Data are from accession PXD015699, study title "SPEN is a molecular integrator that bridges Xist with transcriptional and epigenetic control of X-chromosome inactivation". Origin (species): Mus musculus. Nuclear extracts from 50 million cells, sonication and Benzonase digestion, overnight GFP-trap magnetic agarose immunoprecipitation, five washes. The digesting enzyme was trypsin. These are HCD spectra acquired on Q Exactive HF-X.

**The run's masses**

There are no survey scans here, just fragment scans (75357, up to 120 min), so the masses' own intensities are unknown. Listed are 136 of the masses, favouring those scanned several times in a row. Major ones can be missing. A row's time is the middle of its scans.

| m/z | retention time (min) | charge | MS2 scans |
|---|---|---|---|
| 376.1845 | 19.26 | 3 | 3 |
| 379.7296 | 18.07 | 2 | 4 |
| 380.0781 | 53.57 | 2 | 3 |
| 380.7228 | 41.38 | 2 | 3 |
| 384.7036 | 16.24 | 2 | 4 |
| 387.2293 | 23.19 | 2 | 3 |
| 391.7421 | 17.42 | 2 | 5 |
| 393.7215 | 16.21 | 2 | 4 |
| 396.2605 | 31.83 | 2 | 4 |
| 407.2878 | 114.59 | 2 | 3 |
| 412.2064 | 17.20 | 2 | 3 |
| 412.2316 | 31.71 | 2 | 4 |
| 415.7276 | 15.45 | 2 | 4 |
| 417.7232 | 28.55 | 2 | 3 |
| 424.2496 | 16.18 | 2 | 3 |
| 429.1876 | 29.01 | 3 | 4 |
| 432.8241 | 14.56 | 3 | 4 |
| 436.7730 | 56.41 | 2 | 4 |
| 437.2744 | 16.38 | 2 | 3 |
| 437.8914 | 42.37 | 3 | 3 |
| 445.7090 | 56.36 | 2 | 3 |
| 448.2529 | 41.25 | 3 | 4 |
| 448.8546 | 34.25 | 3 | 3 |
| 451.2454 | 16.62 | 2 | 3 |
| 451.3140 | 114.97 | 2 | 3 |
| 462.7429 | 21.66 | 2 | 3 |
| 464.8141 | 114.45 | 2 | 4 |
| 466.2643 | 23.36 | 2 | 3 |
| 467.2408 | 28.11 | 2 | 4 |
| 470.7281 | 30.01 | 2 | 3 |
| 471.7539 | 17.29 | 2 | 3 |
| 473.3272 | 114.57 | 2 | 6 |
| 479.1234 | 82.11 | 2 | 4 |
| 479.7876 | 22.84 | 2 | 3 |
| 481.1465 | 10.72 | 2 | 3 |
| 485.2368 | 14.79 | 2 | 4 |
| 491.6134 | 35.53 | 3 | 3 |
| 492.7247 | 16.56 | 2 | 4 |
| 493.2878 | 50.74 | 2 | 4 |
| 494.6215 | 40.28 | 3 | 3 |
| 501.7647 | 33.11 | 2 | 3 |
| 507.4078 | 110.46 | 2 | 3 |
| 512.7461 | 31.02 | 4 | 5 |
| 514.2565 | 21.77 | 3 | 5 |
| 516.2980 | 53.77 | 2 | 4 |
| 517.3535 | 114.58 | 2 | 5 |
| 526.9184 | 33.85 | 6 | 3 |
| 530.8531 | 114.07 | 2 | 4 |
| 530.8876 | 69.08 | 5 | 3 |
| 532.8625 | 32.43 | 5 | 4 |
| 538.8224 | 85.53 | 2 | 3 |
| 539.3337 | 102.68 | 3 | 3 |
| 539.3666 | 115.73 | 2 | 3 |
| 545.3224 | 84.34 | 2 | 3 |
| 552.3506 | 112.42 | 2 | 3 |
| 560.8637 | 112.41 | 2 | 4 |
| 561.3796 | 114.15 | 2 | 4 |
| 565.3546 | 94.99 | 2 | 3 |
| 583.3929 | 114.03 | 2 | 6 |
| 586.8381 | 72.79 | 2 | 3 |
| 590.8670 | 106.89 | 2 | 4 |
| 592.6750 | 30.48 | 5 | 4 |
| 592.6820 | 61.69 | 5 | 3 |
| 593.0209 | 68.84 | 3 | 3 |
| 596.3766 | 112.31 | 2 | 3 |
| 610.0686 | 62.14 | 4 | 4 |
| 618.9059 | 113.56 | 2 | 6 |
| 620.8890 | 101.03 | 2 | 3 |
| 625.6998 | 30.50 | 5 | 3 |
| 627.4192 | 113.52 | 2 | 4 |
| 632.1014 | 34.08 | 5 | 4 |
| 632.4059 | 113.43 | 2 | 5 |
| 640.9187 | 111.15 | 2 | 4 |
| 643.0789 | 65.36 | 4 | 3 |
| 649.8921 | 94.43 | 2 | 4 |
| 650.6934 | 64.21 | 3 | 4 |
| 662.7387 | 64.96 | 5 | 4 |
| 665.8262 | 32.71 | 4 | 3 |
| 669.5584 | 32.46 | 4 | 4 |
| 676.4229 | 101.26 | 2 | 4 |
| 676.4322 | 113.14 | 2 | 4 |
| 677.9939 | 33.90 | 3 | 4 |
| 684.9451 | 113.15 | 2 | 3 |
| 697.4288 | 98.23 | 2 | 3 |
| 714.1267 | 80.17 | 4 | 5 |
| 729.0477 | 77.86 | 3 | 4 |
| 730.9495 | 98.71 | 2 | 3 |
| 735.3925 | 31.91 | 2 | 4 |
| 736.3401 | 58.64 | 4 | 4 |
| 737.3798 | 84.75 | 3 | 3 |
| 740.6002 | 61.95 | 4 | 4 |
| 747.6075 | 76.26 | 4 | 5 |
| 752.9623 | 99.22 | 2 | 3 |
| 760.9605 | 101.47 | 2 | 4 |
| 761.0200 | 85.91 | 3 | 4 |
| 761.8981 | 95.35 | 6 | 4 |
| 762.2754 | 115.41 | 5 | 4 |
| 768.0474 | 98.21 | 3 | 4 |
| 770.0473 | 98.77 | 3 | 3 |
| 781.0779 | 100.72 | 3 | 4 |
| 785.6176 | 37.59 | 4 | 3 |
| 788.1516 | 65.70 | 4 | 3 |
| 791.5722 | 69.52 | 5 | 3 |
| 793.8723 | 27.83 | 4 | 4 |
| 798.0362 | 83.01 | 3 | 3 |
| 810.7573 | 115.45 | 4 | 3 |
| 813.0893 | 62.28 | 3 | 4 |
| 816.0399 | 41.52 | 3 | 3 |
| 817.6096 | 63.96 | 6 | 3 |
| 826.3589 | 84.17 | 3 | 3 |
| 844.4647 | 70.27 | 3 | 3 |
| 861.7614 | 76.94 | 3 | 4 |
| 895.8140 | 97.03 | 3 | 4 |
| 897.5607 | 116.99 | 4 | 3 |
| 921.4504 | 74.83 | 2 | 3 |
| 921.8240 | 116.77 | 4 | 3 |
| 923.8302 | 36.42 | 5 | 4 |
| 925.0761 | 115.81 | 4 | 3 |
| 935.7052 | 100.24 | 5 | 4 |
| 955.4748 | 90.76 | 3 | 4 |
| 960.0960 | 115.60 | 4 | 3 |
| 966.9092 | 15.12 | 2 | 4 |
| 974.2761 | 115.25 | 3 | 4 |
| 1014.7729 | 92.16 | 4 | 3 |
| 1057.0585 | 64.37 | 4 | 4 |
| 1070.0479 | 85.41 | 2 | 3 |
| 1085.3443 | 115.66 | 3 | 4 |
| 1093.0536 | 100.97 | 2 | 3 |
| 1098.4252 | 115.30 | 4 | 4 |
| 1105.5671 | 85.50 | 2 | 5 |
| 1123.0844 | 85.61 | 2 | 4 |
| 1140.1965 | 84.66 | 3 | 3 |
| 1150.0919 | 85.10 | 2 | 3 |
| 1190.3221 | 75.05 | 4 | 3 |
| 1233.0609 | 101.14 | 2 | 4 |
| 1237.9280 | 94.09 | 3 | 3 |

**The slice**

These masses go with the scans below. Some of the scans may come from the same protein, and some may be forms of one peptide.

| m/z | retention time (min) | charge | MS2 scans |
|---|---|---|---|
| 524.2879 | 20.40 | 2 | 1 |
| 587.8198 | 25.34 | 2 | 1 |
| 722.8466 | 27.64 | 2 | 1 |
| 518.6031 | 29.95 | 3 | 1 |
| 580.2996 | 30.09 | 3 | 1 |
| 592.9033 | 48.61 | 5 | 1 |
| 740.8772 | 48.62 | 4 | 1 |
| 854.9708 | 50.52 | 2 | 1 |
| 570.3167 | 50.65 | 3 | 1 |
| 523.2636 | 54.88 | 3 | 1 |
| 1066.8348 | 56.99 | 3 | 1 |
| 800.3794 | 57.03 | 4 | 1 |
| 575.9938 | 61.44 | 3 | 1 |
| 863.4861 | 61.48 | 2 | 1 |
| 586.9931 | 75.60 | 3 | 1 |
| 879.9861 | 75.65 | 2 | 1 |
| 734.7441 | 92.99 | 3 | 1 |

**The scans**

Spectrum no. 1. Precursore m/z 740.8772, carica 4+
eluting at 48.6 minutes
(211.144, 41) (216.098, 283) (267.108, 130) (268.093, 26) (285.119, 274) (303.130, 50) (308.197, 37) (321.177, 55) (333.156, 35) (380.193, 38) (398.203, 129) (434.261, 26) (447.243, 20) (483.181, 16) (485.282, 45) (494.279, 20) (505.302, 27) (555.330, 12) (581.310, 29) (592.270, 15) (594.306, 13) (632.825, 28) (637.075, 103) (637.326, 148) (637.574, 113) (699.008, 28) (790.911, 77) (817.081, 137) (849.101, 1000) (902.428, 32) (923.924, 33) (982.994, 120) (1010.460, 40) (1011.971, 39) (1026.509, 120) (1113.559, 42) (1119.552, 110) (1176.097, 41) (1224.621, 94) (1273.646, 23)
Marked peaks: 321.177 = y3+, 434.261 = y4+, 505.302 = y5+, 982.994 = y18++, 1026.509 = y19++, 1119.552 = y20++, 1176.097 = y21++, 1224.621 = y22++, 849.101 = y23+++, 216.098 = b2+, 303.130 = b3+, 285.119 = b3-H2O+, 398.203 = b4-H2O+, 211.144 = LP internal, 308.197 = LPP internal, 494.279 = PPLW internal, 581.310 = PPLWS internal
Assignment: NTSLPPLWSPEAERSHSLSQHTAISSK
ID confidence: 90%
Source protein: Nuclear pore complex protein Nup153 (Nup153, E9Q3G8)

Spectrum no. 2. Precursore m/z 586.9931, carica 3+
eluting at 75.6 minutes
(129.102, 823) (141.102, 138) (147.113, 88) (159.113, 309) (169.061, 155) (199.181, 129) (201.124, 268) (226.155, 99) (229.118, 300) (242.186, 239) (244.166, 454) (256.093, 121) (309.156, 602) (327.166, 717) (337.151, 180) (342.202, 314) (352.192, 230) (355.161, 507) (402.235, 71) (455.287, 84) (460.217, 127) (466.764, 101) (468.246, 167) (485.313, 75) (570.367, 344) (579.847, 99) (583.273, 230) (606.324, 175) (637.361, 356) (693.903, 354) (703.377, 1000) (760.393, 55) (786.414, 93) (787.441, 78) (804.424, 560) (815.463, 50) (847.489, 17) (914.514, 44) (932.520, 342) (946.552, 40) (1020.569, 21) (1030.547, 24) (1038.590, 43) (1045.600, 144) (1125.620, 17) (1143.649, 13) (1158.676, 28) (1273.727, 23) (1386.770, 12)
Marked peaks: 147.113 = y1+, 244.166 = y2+, 402.235 = y4+, 606.324 = y6+, 703.377 = y7+, 352.192 = y7++, 804.424 = y8+, 932.520 = y9+, 466.764 = y9++, 1045.600 = y10+, 579.847 = y11++, 637.361 = y12++, 693.903 = y13++, 815.463 = y16++, 129.102 = y1-H2O+, 226.155 = y2-H2O+, 786.414 = y8-H2O+, 914.514 = y9-H2O+, 169.061 = b2-H2O+, 256.093 = b3-H2O+, 355.161 = b4-H2O+, 468.246 = b5-H2O+, 583.273 = b6-H2O+, 1038.590 = b10-H2O+, 201.124 = LD-CO internal, 229.118 = LD internal, 242.186 = LK internal, 342.202 = LDI internal, 455.287 = LDIL internal, 460.217 = PGFAS internal
Assignment: EGSVLDILKTPGFASPK
ID confidence: 99%
Source protein: Nuclear pore complex protein Nup153 (Nup153, E9Q3G8)

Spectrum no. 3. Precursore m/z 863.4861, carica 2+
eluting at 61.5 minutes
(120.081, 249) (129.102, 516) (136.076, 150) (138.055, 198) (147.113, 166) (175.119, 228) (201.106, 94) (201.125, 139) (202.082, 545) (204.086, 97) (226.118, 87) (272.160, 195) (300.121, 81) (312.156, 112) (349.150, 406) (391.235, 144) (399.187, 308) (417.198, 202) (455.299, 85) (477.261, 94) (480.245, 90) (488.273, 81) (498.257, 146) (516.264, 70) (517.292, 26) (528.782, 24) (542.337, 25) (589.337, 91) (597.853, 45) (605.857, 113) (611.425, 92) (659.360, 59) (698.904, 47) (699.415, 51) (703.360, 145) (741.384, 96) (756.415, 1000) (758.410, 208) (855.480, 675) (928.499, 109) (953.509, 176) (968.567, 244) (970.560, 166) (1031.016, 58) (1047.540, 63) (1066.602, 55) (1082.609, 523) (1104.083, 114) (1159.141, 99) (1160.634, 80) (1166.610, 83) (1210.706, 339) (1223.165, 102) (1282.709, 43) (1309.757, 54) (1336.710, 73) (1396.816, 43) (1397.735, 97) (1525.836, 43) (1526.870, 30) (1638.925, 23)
Marked peaks: 175.119 = y1+, 659.360 = y5+, 756.415 = y6+, 855.480 = y7+, 968.567 = y8+, 1082.609 = y9+, 1210.706 = y10+, 605.857 = y10++, 1309.757 = y11+, 1396.816 = y12+, 698.904 = y12++, 1525.836 = y13+, 201.125 = b2+, 417.198 = b4+, 516.264 = b5+, 758.410 = b7+, 970.560 = b9+, 312.156 = b3-H2O+, 399.187 = b4-H2O+, 498.257 = b5-H2O+, 741.384 = b7-NH3+, 477.261 = b9-NH3++, 488.273 = a5+, 455.299 = VKNI internal
Assignment: VTESVKNIVPGWLQR
ID confidence: 99%
Source protein: Nuclear pore complex protein Nup153 (Nup153, E9Q3G8)
Probable co-eluting peptide: SALIIEQRELEDKIHLGEEQLK/3 at m/z 864.47, with 147.113 = y1+, 272.160 = b3+, 703.360 = y6+, 953.509 = y8+, 1397.735 = b12+

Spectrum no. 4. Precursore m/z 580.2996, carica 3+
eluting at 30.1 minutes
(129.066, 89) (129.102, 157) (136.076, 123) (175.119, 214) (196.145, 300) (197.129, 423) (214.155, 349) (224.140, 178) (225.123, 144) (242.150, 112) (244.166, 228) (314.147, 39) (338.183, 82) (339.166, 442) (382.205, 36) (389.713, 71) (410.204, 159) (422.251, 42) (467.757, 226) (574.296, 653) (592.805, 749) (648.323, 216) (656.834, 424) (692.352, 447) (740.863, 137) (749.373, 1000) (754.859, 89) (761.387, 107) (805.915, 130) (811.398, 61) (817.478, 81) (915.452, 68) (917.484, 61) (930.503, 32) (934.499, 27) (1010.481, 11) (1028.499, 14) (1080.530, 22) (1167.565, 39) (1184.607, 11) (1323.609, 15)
Marked peaks: 175.119 = y1+, 389.713 = y7++, 934.499 = y9+, 467.757 = y9++, 1184.607 = y11+, 592.805 = y11++, 656.834 = y12++, 692.352 = y13++, 749.373 = y14++, 805.915 = y15++, 242.150 = b2+, 761.387 = y7-NH3+, 917.484 = y9-NH3+, 1167.565 = y11-NH3+, 648.323 = y12-NH3++, 740.863 = y14-NH3++, 224.140 = b2-H2O+, 225.123 = b2-NH3+, 338.183 = b3-H2O+, 339.166 = b3-NH3+, 410.204 = b4-NH3+, 214.155 = a2+, 574.296 = p-H2O+++, 314.147 = NAQ internal, 136.076 = imm Y
Assignment: QLNAQSYGVTSSTARR
ID confidence: 99%
Source protein: Nuclear pore complex protein Nup153 (Nup153, E9Q3G8)

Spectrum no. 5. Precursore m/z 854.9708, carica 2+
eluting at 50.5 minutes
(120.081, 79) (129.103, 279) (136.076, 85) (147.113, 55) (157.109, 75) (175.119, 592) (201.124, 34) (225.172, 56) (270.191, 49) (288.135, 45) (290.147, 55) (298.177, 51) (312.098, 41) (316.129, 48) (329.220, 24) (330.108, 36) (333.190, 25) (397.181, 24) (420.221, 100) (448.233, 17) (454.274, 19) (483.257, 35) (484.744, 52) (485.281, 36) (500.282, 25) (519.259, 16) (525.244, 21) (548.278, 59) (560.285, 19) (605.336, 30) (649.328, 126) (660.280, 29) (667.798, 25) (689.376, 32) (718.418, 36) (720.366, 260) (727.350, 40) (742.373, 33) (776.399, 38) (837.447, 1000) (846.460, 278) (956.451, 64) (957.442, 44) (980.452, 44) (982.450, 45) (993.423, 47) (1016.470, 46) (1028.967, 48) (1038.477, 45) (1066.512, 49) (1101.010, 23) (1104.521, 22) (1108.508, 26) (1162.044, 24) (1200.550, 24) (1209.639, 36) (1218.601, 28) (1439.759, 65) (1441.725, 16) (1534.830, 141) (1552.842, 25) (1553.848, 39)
Marked peaks: 175.119 = y1+, 290.147 = y2+, 500.282 = y4+, 1439.759 = y14+, 720.366 = y14++, 1552.842 = y15+, 270.191 = b2+, 454.274 = b4+, 1209.639 = b12+, 605.336 = b12++, 1534.830 = b15+, 157.109 = y1-H2O+, 483.257 = y4-NH3+, 846.460 = p-NH3++, 298.177 = IPS internal, 1553.848 = y15+ 13C
Assignment: RIPSAVSSPLNSPLDR
ID confidence: 90%
Source protein: Nuclear pore complex protein Nup153 (Nup153, E9Q3G8)

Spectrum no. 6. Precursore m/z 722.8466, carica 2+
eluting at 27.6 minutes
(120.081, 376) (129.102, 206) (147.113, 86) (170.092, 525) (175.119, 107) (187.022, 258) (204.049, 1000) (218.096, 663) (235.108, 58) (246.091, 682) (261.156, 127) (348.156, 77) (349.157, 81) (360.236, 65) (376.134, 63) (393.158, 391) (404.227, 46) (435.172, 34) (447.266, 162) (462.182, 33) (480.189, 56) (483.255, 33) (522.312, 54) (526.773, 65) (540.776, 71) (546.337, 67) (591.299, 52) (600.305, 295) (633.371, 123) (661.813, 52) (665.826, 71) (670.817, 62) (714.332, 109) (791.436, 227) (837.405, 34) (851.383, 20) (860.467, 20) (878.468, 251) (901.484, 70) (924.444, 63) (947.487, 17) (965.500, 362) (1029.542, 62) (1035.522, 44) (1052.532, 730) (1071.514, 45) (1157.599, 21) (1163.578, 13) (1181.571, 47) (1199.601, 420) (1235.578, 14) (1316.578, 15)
Marked peaks: 147.113 = y1+, 360.236 = y3+, 447.266 = y4+, 546.337 = y5+, 633.371 = y6+, 791.436 = y8+, 878.468 = y9+, 965.500 = y10+, 483.255 = y10++, 1052.532 = y11+, 526.773 = y11++, 1199.601 = y12+, 600.305 = y12++, 665.826 = y13++, 246.091 = b2+, 393.158 = b3+, 480.189 = b4+, 129.102 = y1-H2O+, 947.487 = y10-H2O+, 591.299 = y12-H2O++, 376.134 = b3-NH3+, 462.182 = b4-H2O+, 218.096 = a2+, 714.332 = p-NH3++, 235.108 = FS internal, 120.081 = imm F
Assignment: NMFSSSGTSVSGRK
ID confidence: 99%
Source protein: Nuclear pore complex protein Nup153 (Nup153, E9Q3G8)

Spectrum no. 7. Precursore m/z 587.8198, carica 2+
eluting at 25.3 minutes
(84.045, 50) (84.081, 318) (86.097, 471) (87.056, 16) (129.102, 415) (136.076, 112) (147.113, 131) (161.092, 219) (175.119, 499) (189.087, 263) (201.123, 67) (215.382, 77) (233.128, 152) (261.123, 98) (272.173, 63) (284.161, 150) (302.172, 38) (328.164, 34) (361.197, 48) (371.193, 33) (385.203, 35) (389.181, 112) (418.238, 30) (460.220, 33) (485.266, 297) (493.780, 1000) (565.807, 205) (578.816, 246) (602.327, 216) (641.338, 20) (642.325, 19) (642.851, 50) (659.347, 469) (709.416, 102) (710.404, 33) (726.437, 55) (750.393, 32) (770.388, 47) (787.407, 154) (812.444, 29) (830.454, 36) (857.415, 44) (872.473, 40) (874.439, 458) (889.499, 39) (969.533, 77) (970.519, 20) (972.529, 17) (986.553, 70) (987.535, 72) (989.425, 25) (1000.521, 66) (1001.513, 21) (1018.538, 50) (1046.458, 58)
Marked peaks: 175.119 = y1+, 726.437 = y6+, 889.499 = y7+, 986.553 = y8+, 493.780 = y8++, 189.087 = b2+, 1000.521 = b9+, 709.416 = y6-NH3+, 872.473 = y7-NH3+, 969.533 = y8-NH3+, 485.266 = y8-NH3++, 161.092 = a2+, 972.529 = a9+, 578.816 = p-H2O++, 233.128 = PY-CO internal, 261.123 = PY internal, 389.181 = PYQ internal, 460.220 = PYQA internal, 84.045 = imm Q-NH3, 136.076 = imm Y
Assignment: STPYQAPVRR
ID confidence: 90%
Source protein: Nuclear pore complex protein Nup153 (Nup153, E9Q3G8)
Probable co-eluting peptide: TSISQGPSTAAR/2 at m/z 588.30, with 302.172 = b3+, 418.238 = y4+, 602.327 = y6+, 659.347 = y7+, 787.407 = y8+, 874.439 = y9+

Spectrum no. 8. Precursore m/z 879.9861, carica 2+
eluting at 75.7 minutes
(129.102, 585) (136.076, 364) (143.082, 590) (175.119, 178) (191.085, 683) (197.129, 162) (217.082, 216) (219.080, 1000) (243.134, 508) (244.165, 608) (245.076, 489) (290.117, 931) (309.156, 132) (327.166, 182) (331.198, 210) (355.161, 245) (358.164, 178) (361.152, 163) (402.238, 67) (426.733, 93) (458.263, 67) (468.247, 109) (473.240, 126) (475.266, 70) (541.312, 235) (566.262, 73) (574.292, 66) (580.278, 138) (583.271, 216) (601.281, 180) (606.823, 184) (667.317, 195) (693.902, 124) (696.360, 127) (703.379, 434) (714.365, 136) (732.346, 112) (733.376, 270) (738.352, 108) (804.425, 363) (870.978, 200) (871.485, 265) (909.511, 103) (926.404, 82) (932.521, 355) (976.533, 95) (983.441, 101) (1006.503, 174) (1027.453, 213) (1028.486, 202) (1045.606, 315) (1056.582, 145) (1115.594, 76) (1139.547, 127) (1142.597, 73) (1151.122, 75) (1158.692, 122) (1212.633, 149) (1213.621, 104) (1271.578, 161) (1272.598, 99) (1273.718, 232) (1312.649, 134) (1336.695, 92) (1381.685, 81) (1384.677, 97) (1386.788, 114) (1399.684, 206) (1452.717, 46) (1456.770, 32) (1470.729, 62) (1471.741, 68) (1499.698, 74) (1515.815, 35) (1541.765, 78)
Same neutral mass as scan 2, in a different charge state and at about the same time. Recurring here: scan 2's y2+, y4+, y7+, y8+, y9+, y10+ and y13++.
Marked peaks: 244.165 = y2+, 331.198 = y3+, 402.238 = y4+, 703.379 = y7+, 804.425 = y8+, 932.521 = y9+, 1045.606 = y10+, 1158.692 = y11+, 1273.718 = y12+, 1386.788 = y13+, 693.902 = y13++, 601.281 = b6+, 714.365 = b7+, 1056.582 = b10+, 1515.815 = b15+, 129.102 = y1-H2O+, 355.161 = b4-H2O+, 468.247 = b5-H2O+, 583.271 = b6-H2O+, 696.360 = b7-H2O+, 870.978 = p-H2O++, 871.485 = p-H2O++ 13C
Assignment: EGSVLDILKTPGFASPK
ID confidence: 99%
Source protein: Nuclear pore complex protein Nup153 (Nup153, E9Q3G8)
Probable co-eluting peptide: SMAASGNLGHTPFLDEL/2 at m/z 880.42, with 219.080 = b2+, 290.117 = b3+, 361.152 = b4+, 733.376 = y6+, 1271.578 = b13+, 1312.649 = y12+, 1384.677 = b14+, 1399.684 = y13+, 1470.729 = y14+, 1499.698 = b15+, 1541.765 = y15+

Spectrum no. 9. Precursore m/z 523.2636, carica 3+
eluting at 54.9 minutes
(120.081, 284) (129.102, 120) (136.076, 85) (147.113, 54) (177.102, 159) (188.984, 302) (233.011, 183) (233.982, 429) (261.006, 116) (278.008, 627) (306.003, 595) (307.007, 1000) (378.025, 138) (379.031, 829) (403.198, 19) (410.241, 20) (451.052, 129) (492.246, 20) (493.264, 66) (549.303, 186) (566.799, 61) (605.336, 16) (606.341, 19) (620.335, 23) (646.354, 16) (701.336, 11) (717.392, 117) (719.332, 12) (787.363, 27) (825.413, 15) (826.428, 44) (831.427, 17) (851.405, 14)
Marked peaks: 147.113 = y1+, 549.303 = y5+, 620.335 = y6+, 717.392 = y7+, 831.427 = y8+, 851.405 = b9+, 129.102 = y1-H2O+, 719.332 = b8-H2O+, 177.102 = a2+, 120.081 = imm F
Assignment: GFGTSSSLNPAPSAFK
ID confidence: 90%
Source protein: Nuclear pore complex protein Nup153 (Nup153, E9Q3G8)

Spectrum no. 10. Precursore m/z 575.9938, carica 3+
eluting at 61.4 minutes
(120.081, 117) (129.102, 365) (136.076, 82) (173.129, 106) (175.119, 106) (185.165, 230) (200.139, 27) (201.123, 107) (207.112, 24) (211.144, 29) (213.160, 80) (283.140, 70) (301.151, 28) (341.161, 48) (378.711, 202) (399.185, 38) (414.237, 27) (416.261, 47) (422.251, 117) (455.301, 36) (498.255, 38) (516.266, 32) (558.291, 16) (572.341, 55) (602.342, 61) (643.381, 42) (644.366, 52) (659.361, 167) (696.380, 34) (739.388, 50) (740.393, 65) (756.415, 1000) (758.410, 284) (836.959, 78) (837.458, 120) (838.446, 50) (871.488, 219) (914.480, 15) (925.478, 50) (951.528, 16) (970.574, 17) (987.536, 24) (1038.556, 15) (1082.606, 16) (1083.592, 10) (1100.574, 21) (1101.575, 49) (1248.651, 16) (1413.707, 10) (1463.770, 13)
Same neutral mass as scan 3, in a different charge state and at about the same time. The peaks in common include that scan's b2+, b5+, b7+, y1+, y5+, y6+ and y9+.
Marked peaks: 175.119 = y1+, 416.261 = y3+, 602.342 = y4+, 659.361 = y5+, 756.415 = y6+, 378.711 = y6++, 1082.606 = y9+, 201.123 = b2+, 516.266 = b5+, 644.366 = b6+, 758.410 = b7+, 871.488 = b8+, 739.388 = y6-NH3+, 399.185 = b4-H2O+, 498.255 = b5-H2O+, 740.393 = b7-H2O+, 173.129 = a2+, 185.165 = IV-CO internal, 213.160 = IV internal, 341.161 = PGW internal, 455.301 = VKNI internal
Assignment: VTESVKNIVPGWLQR
ID confidence: 99%
Source protein: Nuclear pore complex protein Nup153 (Nup153, E9Q3G8)

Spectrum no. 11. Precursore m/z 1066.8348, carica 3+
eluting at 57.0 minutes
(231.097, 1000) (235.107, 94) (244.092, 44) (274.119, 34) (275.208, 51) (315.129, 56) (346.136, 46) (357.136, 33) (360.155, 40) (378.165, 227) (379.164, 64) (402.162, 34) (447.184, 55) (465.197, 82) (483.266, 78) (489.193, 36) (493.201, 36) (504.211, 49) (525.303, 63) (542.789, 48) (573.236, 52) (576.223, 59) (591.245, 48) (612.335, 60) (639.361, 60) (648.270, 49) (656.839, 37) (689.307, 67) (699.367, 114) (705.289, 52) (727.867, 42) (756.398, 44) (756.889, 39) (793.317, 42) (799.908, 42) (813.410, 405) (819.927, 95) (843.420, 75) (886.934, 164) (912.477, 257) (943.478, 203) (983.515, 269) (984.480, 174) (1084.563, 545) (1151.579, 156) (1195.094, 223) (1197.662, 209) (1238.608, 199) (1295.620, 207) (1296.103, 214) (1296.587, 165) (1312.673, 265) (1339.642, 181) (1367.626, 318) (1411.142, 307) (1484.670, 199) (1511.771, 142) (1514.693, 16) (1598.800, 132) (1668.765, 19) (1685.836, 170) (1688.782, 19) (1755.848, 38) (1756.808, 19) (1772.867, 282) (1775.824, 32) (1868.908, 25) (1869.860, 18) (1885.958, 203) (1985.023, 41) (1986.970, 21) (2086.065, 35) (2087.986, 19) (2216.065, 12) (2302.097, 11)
Marked peaks: 275.208 = y2+, 525.303 = y4+, 612.335 = y5+, 699.367 = y6+, 813.410 = y7+, 912.477 = y8+, 983.515 = y9+, 1084.563 = y10+, 542.789 = y10++, 1312.673 = y12+, 656.839 = y12++, 1511.771 = y14+, 1598.800 = y15+, 799.908 = y15++, 1685.836 = y16+, 843.420 = y16++, 1772.867 = y17+, 886.934 = y17++, 1885.958 = y18+, 943.478 = y18++, 1985.023 = y19+, 2086.065 = y20+, 1151.579 = y22++, 1195.094 = y23++, 1238.608 = y24++, 1295.620 = y25++, 231.097 = b2+, 378.165 = b3+, 465.197 = b4+, 1755.848 = y17-NH3+, 1868.908 = y18-NH3+, 360.155 = b3-H2O+, 447.184 = b4-H2O+, 504.211 = b5-H2O+, 591.245 = b6-H2O+, 705.289 = b7-H2O+, 235.107 = FS internal, 244.092 = QD internal, 315.129 = AQD internal, 346.136 = SGSN internal, 379.164 = FSGS internal, 402.162 = SAQD internal
Assignment: TEFSGSNSSSETVLSSSAQDITAVNSSSYKK
ID confidence: 99%
Source protein: Nuclear pore complex protein Nup153 (Nup153, E9Q3G8)

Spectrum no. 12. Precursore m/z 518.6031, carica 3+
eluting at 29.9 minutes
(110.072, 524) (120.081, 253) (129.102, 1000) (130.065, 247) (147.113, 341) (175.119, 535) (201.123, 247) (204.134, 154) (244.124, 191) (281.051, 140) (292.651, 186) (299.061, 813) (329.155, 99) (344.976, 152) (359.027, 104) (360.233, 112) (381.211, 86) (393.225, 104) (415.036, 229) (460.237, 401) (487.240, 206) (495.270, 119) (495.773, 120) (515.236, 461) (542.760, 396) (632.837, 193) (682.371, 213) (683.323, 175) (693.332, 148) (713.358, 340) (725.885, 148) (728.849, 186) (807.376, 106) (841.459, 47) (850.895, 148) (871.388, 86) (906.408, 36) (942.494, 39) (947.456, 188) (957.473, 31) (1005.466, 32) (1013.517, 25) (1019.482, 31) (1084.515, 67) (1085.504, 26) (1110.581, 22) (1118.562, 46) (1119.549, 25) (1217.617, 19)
Marked peaks: 147.113 = y1+, 204.134 = y2+, 841.459 = y8+, 942.494 = y9+, 1110.581 = y11+, 713.358 = b7+, 129.102 = y1-H2O+, 120.081 = imm F
Assignment: KEDAPATKGGFTFGK
ID confidence: 90%
Source protein: Nuclear pore complex protein Nup153 (Nup153, E9Q3G8)

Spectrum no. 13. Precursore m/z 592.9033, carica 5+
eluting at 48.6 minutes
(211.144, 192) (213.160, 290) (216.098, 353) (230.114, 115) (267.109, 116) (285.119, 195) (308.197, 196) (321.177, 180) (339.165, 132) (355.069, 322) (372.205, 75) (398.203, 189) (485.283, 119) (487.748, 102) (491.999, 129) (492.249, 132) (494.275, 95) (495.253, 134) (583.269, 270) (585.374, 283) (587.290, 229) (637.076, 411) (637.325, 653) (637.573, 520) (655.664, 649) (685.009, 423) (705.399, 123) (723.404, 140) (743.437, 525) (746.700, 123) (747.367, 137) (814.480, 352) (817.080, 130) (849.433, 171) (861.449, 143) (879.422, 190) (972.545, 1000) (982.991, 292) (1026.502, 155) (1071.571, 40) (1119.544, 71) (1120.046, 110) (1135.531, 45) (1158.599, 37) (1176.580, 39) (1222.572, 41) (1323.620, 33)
Same neutral mass as scan 1, in a different charge state and at about the same time. Shared peaks include that scan's b2+, y3+, y18++, y19++ and y20++.
Marked peaks: 321.177 = y3+, 372.205 = y7++, 1071.571 = y10+, 1158.599 = y11+, 982.991 = y18++, 655.664 = y18+++, 1026.502 = y19++, 1119.544 = y20++, 746.700 = y20+++, 216.098 = b2+, 723.404 = b7+, 285.119 = b3-H2O+, 398.203 = b4-H2O+, 495.253 = b5-H2O+, 705.399 = b7-H2O+, 308.197 = LPP internal, 494.275 = PPLW internal, 1120.046 = y20++ 13C
Assignment: NTSLPPLWSPEAERSHSLSQHTAISSK
ID confidence: 90%
Source protein: Nuclear pore complex protein Nup153 (Nup153, E9Q3G8)
Probable co-eluting peptide: LVSAAASPSLIR/2 at m/z 592.85, with 213.160 = b2+, 585.374 = y5+, 743.437 = y7+, 814.480 = y8+, 972.545 = y10+

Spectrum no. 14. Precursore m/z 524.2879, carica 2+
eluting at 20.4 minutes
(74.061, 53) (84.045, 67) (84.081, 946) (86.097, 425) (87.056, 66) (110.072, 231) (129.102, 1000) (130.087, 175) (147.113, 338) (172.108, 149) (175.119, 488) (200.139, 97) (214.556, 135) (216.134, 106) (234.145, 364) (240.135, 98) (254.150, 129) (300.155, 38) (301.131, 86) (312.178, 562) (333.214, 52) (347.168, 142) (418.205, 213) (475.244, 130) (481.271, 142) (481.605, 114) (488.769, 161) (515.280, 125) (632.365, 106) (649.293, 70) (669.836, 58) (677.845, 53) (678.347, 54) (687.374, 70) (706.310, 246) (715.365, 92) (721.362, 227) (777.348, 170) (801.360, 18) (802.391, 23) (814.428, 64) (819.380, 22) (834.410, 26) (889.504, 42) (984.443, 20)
Marked peaks: 147.113 = y1+, 234.145 = y2+, 333.214 = y3+, 632.365 = y6+, 889.504 = y8+, 488.769 = y9++, 715.365 = b7+, 814.428 = b8+, 129.102 = y1-H2O+, 130.087 = y1-NH3+, 216.134 = y2-H2O+, 515.280 = p-H2O++, 300.155 = DIA internal, 84.045 = imm E-H2O, 84.081 = imm K-NH3, 86.097 = imm L/I
Assignment: ASEKDIAVSK
ID confidence: 99%
Source protein: Nuclear pore complex protein Nup153 (Nup153, E9Q3G8)

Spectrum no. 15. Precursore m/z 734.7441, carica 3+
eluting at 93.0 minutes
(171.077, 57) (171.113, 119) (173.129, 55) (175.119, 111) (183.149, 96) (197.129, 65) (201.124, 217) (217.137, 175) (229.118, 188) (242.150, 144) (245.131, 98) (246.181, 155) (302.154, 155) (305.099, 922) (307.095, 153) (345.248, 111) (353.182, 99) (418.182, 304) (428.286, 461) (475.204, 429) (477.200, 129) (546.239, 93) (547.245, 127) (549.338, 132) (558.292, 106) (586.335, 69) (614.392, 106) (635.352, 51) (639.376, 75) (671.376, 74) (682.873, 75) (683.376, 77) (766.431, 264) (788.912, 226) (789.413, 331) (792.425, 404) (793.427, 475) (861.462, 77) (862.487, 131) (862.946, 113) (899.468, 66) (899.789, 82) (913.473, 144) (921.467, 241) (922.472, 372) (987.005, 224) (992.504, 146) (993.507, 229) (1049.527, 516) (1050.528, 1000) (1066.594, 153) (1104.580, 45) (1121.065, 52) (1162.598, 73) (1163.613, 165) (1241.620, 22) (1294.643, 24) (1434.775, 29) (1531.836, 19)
Marked peaks: 428.286 = y4+, 614.392 = y6+, 862.487 = y8+, 1066.594 = y10+, 1434.775 = y14+, 1531.836 = y15+, 766.431 = y15++, 558.292 = b6+, 671.376 = b7+, 201.124 = y2-NH3+, 171.077 = b2-H2O+
Assignment: STQAAVLPPASIGFTFSVPLAK
ID confidence: 90%
Source protein: Nuclear pore complex protein Nup153 (Nup153, E9Q3G8)

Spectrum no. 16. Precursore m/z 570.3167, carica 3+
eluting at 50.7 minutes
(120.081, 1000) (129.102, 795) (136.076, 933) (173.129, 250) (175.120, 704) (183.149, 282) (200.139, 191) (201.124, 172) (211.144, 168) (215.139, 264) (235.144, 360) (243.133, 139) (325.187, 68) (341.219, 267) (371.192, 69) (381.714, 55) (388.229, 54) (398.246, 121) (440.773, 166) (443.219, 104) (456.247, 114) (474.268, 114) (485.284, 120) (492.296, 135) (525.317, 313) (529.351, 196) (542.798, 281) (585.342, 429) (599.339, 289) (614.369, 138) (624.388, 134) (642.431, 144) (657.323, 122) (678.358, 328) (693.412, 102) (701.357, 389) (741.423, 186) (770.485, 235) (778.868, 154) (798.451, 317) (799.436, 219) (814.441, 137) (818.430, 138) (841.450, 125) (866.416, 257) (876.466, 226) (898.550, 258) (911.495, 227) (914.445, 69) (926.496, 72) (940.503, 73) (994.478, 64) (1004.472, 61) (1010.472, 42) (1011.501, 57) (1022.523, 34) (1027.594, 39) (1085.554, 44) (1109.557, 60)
Marked peaks: 175.120 = y1+, 701.357 = y6+, 814.441 = y7+, 911.495 = y8+, 456.247 = y8++, 1085.554 = y10+, 525.317 = b5+, 624.388 = b6+, 798.451 = b8+, 693.412 = b7-H2O+
Assignment: RIPSAVSSPLNSPLDR
ID confidence: 90%
Source protein: Nuclear pore complex protein Nup153 (Nup153, E9Q3G8)

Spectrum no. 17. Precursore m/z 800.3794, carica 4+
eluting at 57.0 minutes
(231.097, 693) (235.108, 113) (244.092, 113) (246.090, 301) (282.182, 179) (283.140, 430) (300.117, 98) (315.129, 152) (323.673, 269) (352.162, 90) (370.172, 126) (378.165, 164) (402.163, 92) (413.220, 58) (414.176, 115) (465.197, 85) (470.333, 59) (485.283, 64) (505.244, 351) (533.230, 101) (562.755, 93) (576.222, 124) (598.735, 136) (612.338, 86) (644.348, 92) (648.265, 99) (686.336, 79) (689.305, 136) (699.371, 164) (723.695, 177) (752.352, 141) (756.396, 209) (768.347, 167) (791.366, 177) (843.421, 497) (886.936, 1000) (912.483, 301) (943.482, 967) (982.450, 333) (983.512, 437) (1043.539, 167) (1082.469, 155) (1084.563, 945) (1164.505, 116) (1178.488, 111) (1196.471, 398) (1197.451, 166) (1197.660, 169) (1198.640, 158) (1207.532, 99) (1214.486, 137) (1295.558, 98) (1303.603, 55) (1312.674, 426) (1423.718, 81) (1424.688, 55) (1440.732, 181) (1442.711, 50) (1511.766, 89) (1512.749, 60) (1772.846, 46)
The same neutral mass as scan 11, in a different charge state and at about the same time. Shared peaks include scan 11's y9+, y10+, y12+, y14+, y16++, y17+, y17++ and y18++.
Marked peaks: 612.338 = y5+, 699.371 = y6+, 912.483 = y8+, 983.512 = y9+, 1084.563 = y10+, 1197.660 = y11+, 1312.674 = y12+, 1440.732 = y13+, 1511.766 = y14+, 756.396 = y14++, 843.421 = y16++, 1772.846 = y17+, 886.936 = y17++, 943.482 = y18++, 1043.539 = y20++, 231.097 = b2+, 378.165 = b3+, 465.197 = b4+, 1214.486 = b12+, 1423.718 = y13-NH3+, 1196.471 = b12-H2O+, 1197.451 = b12-NH3+, 1295.558 = b13-H2O+, 235.108 = FS internal, 244.092 = QD internal, 315.129 = AQD internal, 402.163 = SAQD internal
Assignment: TEFSGSNSSSETVLSSSAQDITAVNSSSYKK
ID confidence: 99%
Source protein: Nuclear pore complex protein Nup153 (Nup153, E9Q3G8)

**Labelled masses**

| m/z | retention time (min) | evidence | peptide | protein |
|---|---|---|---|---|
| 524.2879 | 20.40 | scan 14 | ASEKDIAVSK | Nup153 |
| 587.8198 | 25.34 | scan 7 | STPYQAPVRR | Nup153 |
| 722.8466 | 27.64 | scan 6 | NMFSSSGTSVSGRK | Nup153 |
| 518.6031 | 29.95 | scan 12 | KEDAPATKGGFTFGK | Nup153 |
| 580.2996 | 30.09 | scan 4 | QLNAQSYGVTSSTARR | Nup153 |
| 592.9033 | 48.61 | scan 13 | NTSLPPLWSPEAERSHSLSQHTAISSK | Nup153 |
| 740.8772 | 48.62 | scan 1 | NTSLPPLWSPEAERSHSLSQHTAISSK | Nup153 |
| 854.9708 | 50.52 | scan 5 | RIPSAVSSPLNSPLDR | Nup153 |
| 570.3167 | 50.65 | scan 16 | RIPSAVSSPLNSPLDR | Nup153 |
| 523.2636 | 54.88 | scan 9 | GFGTSSSLNPAPSAFK | Nup153 |
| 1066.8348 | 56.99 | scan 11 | TEFSGSNSSSETVLSSSAQDITAVNSSSYKK | Nup153 |
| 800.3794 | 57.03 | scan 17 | TEFSGSNSSSETVLSSSAQDITAVNSSSYKK | Nup153 |
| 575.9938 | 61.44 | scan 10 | VTESVKNIVPGWLQR | Nup153 |
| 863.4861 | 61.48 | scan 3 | VTESVKNIVPGWLQR | Nup153 |
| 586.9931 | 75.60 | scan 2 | EGSVLDILKTPGFASPK | Nup153 |
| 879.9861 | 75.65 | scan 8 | EGSVLDILKTPGFASPK | Nup153 |
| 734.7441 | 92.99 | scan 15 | STQAAVLPPASIGFTFSVPLAK | Nup153 |

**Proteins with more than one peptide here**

- Scans 1, 2, 3, 4, 5, 6, 7, 8, 9, 10, 11, 12, 13, 14, 15, 16 and 17: 12 peptides of Nuclear pore complex protein Nup153 (Nup153, E9Q3G8). These scans cover residues 44-58, 192-228, 281-290, 296-311, 328-343, 532-584, 601-617, 878-893, 1061-1075 and 1440-1453 of its 1462 residues.